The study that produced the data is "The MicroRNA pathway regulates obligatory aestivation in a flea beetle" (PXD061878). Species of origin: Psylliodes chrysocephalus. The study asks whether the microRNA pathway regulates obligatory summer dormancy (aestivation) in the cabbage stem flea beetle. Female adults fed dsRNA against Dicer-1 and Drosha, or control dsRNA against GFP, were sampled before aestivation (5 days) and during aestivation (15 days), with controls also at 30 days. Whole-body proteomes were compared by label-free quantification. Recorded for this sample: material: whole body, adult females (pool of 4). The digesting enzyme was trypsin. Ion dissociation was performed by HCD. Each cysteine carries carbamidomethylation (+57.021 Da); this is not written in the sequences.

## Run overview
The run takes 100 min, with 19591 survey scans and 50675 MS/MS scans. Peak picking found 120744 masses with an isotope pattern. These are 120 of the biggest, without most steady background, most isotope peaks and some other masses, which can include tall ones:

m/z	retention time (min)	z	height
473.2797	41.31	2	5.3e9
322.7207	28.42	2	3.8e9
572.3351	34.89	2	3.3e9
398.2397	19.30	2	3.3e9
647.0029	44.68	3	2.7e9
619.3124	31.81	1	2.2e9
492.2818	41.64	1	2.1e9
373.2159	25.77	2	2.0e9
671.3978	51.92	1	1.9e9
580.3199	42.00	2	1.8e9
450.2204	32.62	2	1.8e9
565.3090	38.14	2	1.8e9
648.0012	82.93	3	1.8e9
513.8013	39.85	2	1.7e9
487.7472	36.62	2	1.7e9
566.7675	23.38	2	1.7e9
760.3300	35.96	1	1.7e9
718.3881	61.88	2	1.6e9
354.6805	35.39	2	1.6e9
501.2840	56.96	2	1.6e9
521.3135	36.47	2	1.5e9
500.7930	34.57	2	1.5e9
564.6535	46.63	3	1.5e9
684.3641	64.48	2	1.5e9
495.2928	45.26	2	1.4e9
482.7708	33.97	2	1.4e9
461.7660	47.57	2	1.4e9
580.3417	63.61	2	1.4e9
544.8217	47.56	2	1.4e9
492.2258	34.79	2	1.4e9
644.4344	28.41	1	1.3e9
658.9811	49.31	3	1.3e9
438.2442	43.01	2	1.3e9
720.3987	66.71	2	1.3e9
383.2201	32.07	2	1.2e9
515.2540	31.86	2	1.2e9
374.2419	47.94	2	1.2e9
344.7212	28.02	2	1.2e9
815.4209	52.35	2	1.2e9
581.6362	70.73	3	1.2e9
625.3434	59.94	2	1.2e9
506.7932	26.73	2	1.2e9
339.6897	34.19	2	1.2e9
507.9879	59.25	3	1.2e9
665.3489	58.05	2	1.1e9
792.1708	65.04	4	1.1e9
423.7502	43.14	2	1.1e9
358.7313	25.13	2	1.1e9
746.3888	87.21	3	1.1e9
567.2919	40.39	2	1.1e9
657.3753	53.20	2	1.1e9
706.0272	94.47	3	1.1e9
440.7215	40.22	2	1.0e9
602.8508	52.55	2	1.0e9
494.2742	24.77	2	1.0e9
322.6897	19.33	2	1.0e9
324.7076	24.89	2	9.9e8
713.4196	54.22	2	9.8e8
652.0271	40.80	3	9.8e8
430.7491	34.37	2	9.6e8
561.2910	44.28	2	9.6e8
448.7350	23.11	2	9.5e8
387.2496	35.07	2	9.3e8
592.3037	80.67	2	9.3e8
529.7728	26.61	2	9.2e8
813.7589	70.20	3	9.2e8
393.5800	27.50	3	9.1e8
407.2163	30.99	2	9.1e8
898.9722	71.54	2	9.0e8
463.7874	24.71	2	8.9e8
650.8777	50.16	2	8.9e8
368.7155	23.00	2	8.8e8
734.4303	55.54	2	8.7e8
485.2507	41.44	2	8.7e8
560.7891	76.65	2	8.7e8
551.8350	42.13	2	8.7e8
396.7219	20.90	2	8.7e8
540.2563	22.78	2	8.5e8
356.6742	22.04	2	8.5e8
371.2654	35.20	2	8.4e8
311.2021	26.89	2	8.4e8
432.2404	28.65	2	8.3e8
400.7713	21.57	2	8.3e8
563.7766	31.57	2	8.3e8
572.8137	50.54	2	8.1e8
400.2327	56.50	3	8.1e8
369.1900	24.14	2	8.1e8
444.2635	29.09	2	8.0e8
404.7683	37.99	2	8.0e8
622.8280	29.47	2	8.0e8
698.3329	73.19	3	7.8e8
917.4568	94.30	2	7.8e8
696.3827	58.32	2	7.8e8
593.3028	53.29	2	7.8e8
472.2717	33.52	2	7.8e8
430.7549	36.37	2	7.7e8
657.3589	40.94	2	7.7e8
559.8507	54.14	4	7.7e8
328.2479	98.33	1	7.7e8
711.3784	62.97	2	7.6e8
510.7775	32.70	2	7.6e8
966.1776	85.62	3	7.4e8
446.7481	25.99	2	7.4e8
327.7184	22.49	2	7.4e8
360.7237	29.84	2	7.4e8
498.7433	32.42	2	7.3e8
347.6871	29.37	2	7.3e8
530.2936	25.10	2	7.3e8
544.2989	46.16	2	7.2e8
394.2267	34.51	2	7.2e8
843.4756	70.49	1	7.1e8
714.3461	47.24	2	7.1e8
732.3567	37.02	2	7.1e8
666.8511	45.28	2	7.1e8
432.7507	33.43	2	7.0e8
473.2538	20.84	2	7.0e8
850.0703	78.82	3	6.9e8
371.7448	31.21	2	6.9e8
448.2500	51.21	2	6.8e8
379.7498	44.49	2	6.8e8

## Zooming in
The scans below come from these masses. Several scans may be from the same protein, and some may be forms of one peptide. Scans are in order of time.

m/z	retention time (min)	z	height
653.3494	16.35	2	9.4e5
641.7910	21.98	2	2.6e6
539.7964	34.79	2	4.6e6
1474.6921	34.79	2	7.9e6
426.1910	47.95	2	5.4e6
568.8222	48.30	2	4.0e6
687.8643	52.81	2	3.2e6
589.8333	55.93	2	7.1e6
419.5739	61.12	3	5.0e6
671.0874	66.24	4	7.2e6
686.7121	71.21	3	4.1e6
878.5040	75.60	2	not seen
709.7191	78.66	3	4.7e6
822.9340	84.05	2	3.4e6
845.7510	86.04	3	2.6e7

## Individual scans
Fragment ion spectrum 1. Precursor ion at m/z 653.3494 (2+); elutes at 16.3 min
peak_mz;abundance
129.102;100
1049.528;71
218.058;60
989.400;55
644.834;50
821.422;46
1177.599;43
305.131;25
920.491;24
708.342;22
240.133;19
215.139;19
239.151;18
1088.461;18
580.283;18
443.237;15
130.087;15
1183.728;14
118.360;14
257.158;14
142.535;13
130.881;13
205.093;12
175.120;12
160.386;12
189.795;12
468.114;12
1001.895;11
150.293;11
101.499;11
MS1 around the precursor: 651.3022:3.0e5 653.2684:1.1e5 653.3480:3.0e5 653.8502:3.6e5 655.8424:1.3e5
Marked peaks: 175.120 y1+ +R, 580.283 y4+ +NYQ, 708.342 y5+ +Q, 821.422 y6+ +L, 920.491 y7+ +V, 1049.528 y8+ +E, 1177.599 y9+ +Q, 257.158 b2+ +KQ, 239.151 b2-H2O+, 240.133 b2-NH3+, 644.834 p-NH3++
Likeliest peptide: KQEVLQNYQR
How sure: 99%
Source protein: Ribosomal protein L19 (PSYICH_LOCUS12467, A0A9P0GKA8)

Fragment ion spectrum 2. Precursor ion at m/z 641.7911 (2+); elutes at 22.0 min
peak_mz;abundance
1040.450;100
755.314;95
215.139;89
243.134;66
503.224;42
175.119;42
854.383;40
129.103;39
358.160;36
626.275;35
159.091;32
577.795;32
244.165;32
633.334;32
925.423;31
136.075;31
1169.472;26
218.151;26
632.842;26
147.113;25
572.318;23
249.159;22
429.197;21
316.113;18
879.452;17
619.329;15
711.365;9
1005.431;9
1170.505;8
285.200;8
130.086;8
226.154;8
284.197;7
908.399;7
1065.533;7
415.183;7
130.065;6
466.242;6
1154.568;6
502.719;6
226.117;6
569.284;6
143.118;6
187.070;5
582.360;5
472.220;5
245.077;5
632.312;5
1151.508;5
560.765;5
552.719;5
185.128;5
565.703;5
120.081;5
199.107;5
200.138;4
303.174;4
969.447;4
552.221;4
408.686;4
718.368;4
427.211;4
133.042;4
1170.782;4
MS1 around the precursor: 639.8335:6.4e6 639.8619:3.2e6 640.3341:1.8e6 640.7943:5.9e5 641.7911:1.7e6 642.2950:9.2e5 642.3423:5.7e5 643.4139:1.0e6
Marked peaks: 175.119 y1+ +R, 303.174 y2+ +Q, 466.242 y3+ +Y, 626.275 y4+ +C, 755.314 y5+ +E, 854.383 y6+ +V, 925.423 y7+ +A, 1040.450 y8+ +D, 1169.472 y9+ +E, 243.134 b2+ +IE, 358.160 b3+ +D, 429.197 b4+ +A, 908.399 y7-NH3+, 215.139 a2+, 187.070 internal DA, 245.077 internal ED, 316.113 internal EDA, 415.183 internal EDAV, 133.042 imm. C(cam), 136.075 imm. Y
Likeliest peptide: IEDAVECYQR
How sure: 99%
Source protein: Alpha-soluble NSF attachment protein (PSYICH_LOCUS4331, A0A9P0CQM7)

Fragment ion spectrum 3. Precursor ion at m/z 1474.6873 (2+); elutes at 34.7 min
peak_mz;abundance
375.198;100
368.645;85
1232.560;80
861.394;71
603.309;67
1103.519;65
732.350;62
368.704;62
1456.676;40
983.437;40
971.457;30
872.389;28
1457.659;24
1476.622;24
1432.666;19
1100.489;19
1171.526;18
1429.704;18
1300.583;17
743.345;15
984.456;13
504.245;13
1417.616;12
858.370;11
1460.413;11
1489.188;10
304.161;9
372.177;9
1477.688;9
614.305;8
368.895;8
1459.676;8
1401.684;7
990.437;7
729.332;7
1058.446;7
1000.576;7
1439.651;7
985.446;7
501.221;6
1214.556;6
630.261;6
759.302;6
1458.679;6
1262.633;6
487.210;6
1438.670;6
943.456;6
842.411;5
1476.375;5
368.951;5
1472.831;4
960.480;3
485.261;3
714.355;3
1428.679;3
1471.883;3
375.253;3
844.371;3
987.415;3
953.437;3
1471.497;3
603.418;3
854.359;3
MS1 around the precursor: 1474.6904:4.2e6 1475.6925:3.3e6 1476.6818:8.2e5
Marked peaks: none made
Likeliest peptide: none found

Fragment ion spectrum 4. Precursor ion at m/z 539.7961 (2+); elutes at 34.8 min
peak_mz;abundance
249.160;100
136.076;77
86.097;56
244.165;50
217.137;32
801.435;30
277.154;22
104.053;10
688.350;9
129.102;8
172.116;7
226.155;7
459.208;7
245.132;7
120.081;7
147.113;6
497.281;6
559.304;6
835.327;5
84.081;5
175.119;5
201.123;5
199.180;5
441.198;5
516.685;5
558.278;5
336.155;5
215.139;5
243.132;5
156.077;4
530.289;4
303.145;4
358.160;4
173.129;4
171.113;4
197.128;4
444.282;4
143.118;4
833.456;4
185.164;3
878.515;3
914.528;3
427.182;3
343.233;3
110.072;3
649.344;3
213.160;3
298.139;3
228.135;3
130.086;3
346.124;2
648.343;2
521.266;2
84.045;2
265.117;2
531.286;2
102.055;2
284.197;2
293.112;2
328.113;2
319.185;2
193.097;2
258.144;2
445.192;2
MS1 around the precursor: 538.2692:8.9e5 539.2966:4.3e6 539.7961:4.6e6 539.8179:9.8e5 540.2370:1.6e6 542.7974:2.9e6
Marked peaks: none made
Likeliest peptide: no reliable match

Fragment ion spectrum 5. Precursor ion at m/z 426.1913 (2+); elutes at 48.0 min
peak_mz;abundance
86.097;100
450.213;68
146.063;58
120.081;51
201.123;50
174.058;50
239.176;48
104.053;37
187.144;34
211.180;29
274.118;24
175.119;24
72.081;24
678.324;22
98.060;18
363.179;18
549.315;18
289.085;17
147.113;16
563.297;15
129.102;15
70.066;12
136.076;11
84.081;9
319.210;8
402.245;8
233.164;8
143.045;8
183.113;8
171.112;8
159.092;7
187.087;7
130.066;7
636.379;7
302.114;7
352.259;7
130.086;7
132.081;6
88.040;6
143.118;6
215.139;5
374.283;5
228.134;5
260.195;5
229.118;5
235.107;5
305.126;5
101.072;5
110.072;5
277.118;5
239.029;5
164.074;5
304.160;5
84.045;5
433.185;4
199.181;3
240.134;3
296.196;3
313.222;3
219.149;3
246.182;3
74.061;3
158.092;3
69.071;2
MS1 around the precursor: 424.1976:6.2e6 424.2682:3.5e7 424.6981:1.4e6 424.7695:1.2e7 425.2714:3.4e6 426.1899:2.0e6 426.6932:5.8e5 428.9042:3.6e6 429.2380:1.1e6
Marked peaks: none made
Likeliest peptide: unidentified

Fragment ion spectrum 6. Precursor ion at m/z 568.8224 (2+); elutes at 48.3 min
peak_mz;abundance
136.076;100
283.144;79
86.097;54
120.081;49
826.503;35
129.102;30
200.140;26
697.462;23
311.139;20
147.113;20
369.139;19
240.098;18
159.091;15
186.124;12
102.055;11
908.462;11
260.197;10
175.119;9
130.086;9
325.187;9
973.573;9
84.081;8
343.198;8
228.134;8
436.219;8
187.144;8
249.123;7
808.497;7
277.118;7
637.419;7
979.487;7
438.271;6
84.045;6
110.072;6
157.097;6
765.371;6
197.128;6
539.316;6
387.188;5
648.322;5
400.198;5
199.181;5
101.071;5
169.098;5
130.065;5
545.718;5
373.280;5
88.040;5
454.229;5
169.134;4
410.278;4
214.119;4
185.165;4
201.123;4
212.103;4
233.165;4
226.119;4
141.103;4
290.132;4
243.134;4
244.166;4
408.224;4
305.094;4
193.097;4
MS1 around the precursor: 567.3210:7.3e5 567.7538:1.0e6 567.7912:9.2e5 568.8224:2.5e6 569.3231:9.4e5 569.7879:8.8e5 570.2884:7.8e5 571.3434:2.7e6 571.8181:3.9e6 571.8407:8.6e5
Marked peaks: 147.113 y1+ +K, 260.197 y2+ +I, 373.280 y3+ +I, 697.462 y7+, 826.503 y8+ +E, 973.573 y9+ +F, 311.139 b2+ +YF, 129.102 y1-H2O+, 130.086 y1-NH3+, 808.497 y8-H2O+, 283.144 a2+, 212.103 internal GGP, 249.123 internal FE-CO, 277.118 internal FE, 325.187 internal GGPL, 84.045 imm. E-H2O, 84.081 imm. K-NH3, 86.097 imm. L/I, 102.055 imm. E, 120.081 imm. F, 136.076 imm. Y
Likeliest peptide: YFEGGPLIIK
How sure: 99%
Source protein: Uncharacterized protein (PSYICH_LOCUS2367, A0A9P0G9H9)

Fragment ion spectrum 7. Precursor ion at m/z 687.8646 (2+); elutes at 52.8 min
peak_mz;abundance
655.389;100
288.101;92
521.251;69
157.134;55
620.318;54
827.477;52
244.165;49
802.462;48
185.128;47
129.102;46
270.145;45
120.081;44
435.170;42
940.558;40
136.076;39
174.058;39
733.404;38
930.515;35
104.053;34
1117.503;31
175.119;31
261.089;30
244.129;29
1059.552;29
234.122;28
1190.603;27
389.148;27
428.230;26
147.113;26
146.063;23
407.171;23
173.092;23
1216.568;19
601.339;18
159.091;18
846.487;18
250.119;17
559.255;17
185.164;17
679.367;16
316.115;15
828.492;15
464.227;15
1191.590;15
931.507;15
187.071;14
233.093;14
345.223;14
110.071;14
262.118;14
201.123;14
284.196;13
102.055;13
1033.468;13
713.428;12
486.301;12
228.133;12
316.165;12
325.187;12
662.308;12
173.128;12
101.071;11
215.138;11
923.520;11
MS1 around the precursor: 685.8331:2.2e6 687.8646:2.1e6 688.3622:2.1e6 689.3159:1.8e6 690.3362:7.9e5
Marked peaks: 175.119 y1+ +R, 345.223 y3+ +GL, 655.389 y6+ +PNV, 802.462 y7+ +F, 930.515 y8+ +Q, 1059.552 y9+ +E, 1190.603 y10+ +M, 185.128 b2+ +AI, 316.165 b3+ +M, 157.134 a2+, 389.148 internal MEQ, 101.071 imm. Q, 102.055 imm. E, 104.053 imm. M, 120.081 imm. F
Likeliest peptide: AIMEQFPNVGLR
How sure: 99%
Source protein: Phosphatidylinositol 4-kinase type 2 (PSYICH_LOCUS6068, A0A9P0G9R6)

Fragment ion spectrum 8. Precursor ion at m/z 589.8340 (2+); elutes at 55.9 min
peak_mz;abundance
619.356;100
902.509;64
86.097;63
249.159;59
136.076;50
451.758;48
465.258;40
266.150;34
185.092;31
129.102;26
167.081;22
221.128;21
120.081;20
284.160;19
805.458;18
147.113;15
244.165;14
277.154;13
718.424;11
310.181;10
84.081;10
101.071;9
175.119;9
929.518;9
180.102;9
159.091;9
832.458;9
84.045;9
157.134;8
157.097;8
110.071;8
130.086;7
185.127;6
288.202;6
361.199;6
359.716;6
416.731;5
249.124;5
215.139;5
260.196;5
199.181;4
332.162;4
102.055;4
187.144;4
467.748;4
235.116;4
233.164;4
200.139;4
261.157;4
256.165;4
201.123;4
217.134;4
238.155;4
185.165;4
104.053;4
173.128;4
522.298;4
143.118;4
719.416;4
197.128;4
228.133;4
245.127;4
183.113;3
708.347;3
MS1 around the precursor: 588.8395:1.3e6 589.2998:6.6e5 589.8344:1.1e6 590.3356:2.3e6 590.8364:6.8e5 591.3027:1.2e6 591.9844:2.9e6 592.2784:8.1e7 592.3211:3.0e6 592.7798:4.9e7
Marked peaks: 175.119 y1+ +R, 522.298 y4+ +FIS, 619.356 y5+ +P, 310.181 y5++, 718.424 y6+ +V, 359.716 y6++, 805.458 y7+ +S, 902.509 y8+ +P, 451.758 y8++, 277.154 b2+ +LY, 245.127 y2-NH3+, 249.159 a2+, 157.097 internal PS-CO, 167.081 internal PS-H2O, 173.128 internal IS-CO, 183.113 internal IS-H2O, 185.092 internal PS, 197.128 internal VP, 201.123 internal IS, 266.150 internal PSV-H2O, 284.160 internal PSV, 86.097 imm. L/I, 120.081 imm. F, 136.076 imm. Y
Likeliest peptide: LYPSVPFISR
How sure: 80%
Source protein: Cytochrome P450 (PSYICH_LOCUS1515, A0A9P0CC77), if the peptide is right

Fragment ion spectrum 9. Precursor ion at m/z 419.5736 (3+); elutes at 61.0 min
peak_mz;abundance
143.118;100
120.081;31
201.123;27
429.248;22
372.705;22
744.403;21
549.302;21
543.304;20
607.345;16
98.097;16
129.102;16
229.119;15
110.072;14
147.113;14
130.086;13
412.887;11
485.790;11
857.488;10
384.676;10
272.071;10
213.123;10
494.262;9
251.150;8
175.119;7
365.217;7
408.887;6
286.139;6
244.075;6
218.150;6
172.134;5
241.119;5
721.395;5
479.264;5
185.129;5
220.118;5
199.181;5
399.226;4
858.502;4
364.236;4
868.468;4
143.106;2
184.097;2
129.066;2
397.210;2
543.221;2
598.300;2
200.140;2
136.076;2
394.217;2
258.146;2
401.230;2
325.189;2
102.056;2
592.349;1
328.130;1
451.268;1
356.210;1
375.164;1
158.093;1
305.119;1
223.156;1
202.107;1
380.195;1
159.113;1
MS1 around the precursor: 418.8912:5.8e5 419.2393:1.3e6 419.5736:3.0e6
Marked peaks: none made
Likeliest peptide: unassigned

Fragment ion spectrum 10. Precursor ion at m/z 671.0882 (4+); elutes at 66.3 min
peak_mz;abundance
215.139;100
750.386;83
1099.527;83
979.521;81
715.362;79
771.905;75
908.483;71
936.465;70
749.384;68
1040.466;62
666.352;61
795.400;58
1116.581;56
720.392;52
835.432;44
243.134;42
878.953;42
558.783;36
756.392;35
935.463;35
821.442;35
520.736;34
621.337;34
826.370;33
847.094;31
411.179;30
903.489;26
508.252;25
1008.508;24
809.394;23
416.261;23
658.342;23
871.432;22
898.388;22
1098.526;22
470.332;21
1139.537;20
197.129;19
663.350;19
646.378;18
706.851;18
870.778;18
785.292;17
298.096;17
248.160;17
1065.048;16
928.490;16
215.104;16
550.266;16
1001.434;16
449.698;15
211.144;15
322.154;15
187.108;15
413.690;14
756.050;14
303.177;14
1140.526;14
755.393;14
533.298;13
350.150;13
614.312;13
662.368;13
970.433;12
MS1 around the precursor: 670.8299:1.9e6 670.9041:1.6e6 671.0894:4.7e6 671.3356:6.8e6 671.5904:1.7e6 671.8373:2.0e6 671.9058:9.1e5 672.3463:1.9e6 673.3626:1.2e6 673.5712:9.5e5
Marked peaks: 303.177 y2+ +QR, 416.261 y3+ +I, 795.400 y6+ +ESY, 908.483 y7+ +I, 979.521 y8+ +A, 1116.581 y9+ +H, 658.342 y11++ +AQ, 715.362 y12++ +N, 771.905 y13++ +L, 821.442 y14++ +V, 878.953 y15++ +D, 928.490 y16++ +V, 1065.048 y18++ +LC, 756.050 y19+++ +H, 809.394 y20+++ +C, 847.094 y21+++ +L, 870.778 y22+++ +A, 826.370 b7+, 413.690 b7++, 1040.466 b9+ +VD, 520.736 b9++, 1139.537 b10+ +V, 1008.508 b18++, 614.312 y10-NH3++, 706.851 y12-NH3++, 935.463 b17-NH3++, 187.108 internal VD-CO, 215.104 internal VD, 215.139 internal IE-CO, 243.134 internal IE, 298.096 internal CH, 411.179 internal LCH
Likeliest peptide: AALCHLCVDVLNAQHAIESYIQR
How sure: 99%
Source protein: Alpha-soluble NSF attachment protein (PSYICH_LOCUS4331, A0A9P0CQM7)

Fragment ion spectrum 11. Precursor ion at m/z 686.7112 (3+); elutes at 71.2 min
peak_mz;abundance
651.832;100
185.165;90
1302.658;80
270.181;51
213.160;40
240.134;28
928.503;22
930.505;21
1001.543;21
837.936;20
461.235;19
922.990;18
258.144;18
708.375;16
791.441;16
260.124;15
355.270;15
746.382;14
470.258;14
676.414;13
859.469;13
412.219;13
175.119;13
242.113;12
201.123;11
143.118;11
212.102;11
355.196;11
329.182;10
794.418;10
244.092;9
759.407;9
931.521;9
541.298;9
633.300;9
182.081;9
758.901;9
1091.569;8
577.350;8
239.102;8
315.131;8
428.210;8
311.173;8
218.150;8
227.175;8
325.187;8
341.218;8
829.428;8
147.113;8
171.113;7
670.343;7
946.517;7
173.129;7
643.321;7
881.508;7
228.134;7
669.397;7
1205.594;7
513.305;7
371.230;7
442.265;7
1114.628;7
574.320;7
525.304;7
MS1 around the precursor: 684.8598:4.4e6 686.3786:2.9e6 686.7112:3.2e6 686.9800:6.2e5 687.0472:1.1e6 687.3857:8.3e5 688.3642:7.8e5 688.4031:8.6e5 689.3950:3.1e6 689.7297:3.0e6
Marked peaks: 175.119 y1+ +R, 577.350 y5+, 676.414 y6+ +V, 791.441 y7+ +D, 928.503 y8+ +H, 1091.569 y9+ +Y, 1205.594 y10+ +N, 1302.658 y11+ +P, 651.832 y11++, 708.375 y12++ +L, 758.901 y13++ +T, 794.418 y14++ +A, 837.936 y15++ +S, 922.990 y17++ +GL, 213.160 b2+ +LV, 270.181 b3+ +G, 643.321 y11-NH3++, 829.428 y15-NH3++, 185.165 a2+, 143.118 internal GL-CO, 171.113 internal GL, 173.129 internal LS-CO, 201.123 internal LS, 212.102 internal PN, 240.134 internal GLS-H2O, 242.113 internal SAT-H2O, 258.144 internal GLS, 260.124 internal SAT, 325.187 internal LPN, 329.182 internal GLSA, 759.407 y13++ isotope
Likeliest peptide: LVGLSATLPNYHDVAAFLR picked at isotope +1
How sure: 99%
Source protein: U5 small nuclear ribonucleoprotein 200 kDa helicase (PSYICH_LOCUS2937, A0A9P0CJ59)

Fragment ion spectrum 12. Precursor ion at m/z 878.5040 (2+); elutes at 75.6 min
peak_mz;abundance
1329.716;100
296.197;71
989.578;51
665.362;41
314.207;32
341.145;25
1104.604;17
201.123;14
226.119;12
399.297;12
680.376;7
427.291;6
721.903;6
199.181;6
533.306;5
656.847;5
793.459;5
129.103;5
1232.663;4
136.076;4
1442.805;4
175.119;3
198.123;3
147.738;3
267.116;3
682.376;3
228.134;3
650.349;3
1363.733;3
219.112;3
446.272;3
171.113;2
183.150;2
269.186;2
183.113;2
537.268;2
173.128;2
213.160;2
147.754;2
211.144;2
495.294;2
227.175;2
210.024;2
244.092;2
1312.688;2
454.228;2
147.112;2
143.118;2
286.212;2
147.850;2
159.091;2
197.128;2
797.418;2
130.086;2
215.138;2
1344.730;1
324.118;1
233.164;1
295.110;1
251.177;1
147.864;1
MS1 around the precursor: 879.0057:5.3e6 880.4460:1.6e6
Marked peaks: 175.119 y1+ +R, 446.272 y4+ +GTL, 533.306 y5+ +S, 680.376 y6+ +F, 793.459 y7+ +L, 989.578 y9+ +PV, 495.294 y9++, 1104.604 y10+ +D, 1232.663 y11+ +Q, 1329.716 y12+ +P, 665.362 y12++, 1442.805 y13+ +I, 721.903 y13++, 201.123 b2+ +IS, 314.207 b3+ +I, 427.291 b4+ +I, 1312.688 y12-NH3+, 656.847 y12-NH3++, 183.113 b2-H2O+, 296.197 b3-H2O+, 173.128 a2+, 286.212 a3+, 399.297 a4+, 183.150 internal IP-CO, 197.128 internal PV, 198.123 internal PQ-CO, 199.181 internal II-CO, 211.144 internal IP, 213.160 internal VL, 215.138 internal TL, 226.119 internal PQ, 227.175 internal II, 244.092 internal QD, 341.145 internal PQD, 454.228 internal IPQD, 537.268 internal PQDPV, 650.349 internal PQDPVL
Likeliest peptide: ISIIPQDPVLFSGTLR
How sure: 99%
Source protein: Uncharacterized protein (PSYICH_LOCUS2367, A0A9P0G9H9)

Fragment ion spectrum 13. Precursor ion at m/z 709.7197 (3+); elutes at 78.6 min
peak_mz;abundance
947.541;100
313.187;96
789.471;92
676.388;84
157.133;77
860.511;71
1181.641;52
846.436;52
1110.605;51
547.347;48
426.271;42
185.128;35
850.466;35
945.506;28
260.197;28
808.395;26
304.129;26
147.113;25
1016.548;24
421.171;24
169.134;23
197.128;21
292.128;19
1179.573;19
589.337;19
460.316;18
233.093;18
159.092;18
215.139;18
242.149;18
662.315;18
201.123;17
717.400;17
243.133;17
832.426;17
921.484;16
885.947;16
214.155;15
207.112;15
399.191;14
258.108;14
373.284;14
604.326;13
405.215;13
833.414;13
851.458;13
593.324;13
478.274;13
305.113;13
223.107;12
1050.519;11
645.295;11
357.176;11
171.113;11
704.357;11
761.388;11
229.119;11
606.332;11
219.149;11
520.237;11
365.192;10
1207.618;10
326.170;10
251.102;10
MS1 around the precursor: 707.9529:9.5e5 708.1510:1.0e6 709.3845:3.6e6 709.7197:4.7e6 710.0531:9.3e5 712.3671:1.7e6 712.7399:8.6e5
Marked peaks: 147.113 y1+ +K, 260.197 y2+ +L, 373.284 y3+ +L, 460.316 y4+ +S, 547.347 y5+ +S, 676.388 y6+ +E, 789.471 y7+ +L, 860.511 y8+ +A, 947.541 y9+ +S, 1110.605 y10+ +Y, 1181.641 y11+ +A, 185.128 b2+ +AI, 313.187 b3+ +Q, 426.271 b4+ +I, 589.337 b5+ +Y, 717.400 b6+ +Q, 846.436 b7+ +E, 945.506 b8+ +V, 1016.548 b9+ +A, 157.133 a2+, 171.113 internal VA, 201.123 internal SL, 214.155 internal IQ-CO, 215.139 internal LE-CO, 223.107 internal YS-CO, 229.119 internal EV, 233.093 internal YS-H2O, 242.149 internal IQ, 243.133 internal LE, 251.102 internal YS, 258.108 internal QE, 292.128 internal YQ, 357.176 internal QEV, 405.215 internal QIY, 421.171 internal YQE, 520.237 internal YQEV
Likeliest peptide: AIQIYQEVAYSALESSLLK picked at isotope +1
How sure: 99%
Source protein: Alpha-soluble NSF attachment protein (PSYICH_LOCUS4331, A0A9P0CQM7)

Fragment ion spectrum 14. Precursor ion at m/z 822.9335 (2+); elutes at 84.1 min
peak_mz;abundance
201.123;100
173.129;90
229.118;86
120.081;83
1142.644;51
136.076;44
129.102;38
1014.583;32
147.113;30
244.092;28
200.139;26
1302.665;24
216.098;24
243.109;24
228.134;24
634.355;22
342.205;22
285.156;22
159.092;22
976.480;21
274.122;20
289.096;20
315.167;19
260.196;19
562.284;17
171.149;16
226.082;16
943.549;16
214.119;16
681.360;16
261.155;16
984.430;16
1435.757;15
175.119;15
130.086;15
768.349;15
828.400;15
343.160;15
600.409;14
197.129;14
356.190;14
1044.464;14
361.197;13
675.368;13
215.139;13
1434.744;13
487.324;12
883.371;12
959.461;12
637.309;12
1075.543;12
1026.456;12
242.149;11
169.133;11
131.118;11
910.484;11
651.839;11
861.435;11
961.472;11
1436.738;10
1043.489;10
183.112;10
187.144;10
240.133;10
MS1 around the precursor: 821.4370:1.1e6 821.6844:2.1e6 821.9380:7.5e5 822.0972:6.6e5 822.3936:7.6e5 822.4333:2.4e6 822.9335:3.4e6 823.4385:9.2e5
Marked peaks: 147.113 y1+ +K, 260.196 y2+ +L, 487.324 y4+ +QV, 600.409 y5+ +L, 943.549 y8+ +DEV, 1014.583 y9+ +A, 1142.644 y11+ +GA, 1302.665 y12+ +C, 651.839 y12++, 229.118 b2+ +DI, 342.205 b3+ +L, 1044.464 b10+, 129.102 y1-H2O+, 130.086 y1-NH3+, 1026.456 b10-H2O+, 201.123 a2+, 289.096 internal CGA
Likeliest peptide: DILCGAADEVLQVLK picked at isotope +1
How sure: 90%
Source protein: U5 small nuclear ribonucleoprotein 200 kDa helicase (PSYICH_LOCUS2937, A0A9P0CJ59)

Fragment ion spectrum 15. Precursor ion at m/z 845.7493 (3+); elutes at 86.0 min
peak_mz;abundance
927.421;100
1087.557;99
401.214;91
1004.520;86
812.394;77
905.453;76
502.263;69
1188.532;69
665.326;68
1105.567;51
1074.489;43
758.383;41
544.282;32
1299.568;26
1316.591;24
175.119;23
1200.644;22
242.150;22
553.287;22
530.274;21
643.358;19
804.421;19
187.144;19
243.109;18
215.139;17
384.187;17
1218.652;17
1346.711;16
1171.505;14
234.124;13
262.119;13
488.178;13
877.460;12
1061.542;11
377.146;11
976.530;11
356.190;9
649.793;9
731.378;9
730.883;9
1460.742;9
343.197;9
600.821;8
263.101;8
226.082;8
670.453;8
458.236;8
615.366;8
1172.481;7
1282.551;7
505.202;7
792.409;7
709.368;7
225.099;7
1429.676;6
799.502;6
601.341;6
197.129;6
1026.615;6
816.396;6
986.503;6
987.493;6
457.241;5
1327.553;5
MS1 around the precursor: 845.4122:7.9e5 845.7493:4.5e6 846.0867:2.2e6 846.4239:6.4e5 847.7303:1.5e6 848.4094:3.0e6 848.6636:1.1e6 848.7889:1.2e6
Marked peaks: none made
Likeliest peptide: no confident match

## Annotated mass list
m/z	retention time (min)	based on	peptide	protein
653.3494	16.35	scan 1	KQEVLQNYQR	Ribosomal protein L19 (A0A9P0GKA8)
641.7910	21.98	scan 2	IEDAVECYQR	Alpha-soluble NSF attachment protein (A0A9P0CQM7)
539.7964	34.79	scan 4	unknown	-
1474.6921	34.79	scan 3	unknown	-
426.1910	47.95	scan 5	unknown	-
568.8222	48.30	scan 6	YFEGGPLIIK	Uncharacterized protein (A0A9P0G9H9)
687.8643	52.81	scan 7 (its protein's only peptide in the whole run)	AIMEQFPNVGLR	Phosphatidylinositol 4-kinase type 2 (A0A9P0G9R6) (rests on one peptide)
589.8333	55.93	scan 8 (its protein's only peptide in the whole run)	LYPSVPFISR (uncertain)	Cytochrome P450 (A0A9P0CC77), if the peptide is right (rests on one peptide)
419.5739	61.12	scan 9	unknown	-
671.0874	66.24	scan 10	AALCHLCVDVLNAQHAIESYIQR	Alpha-soluble NSF attachment protein (A0A9P0CQM7)
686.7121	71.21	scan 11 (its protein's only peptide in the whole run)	LVGLSATLPNYHDVAAFLR picked at isotope +1	U5 small nuclear ribonucleoprotein 200 kDa helicase (A0A9P0CJ59) (rests on one peptide)
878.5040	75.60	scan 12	ISIIPQDPVLFSGTLR	Uncharacterized protein (A0A9P0G9H9)
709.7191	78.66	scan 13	AIQIYQEVAYSALESSLLK picked at isotope +1	Alpha-soluble NSF attachment protein (A0A9P0CQM7)
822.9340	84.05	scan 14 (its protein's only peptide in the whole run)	DILCGAADEVLQVLK picked at isotope +1	U5 small nuclear ribonucleoprotein 200 kDa helicase (A0A9P0CJ59) (rests on one peptide)
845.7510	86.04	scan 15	unknown	-

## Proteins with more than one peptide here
- Scans 2, 10 and 13: 3 peptides of Alpha-soluble NSF attachment protein (PSYICH_LOCUS4331, A0A9P0CQM7). These scans cover residues 35-44, 178-196 and 206-228 of its 291 residues.
- Scans 6 and 12: 2 peptides of Uncharacterized protein (PSYICH_LOCUS2367, A0A9P0G9H9). These scans cover residues 1131-1140 and 1198-1213 of its 1380 residues.
- Scans 11 and 14: 2 peptides of U5 small nuclear ribonucleoprotein 200 kDa helicase (PSYICH_LOCUS2937, A0A9P0CJ59). These scans cover residues 130-144 and 643-661 of its 2137 residues.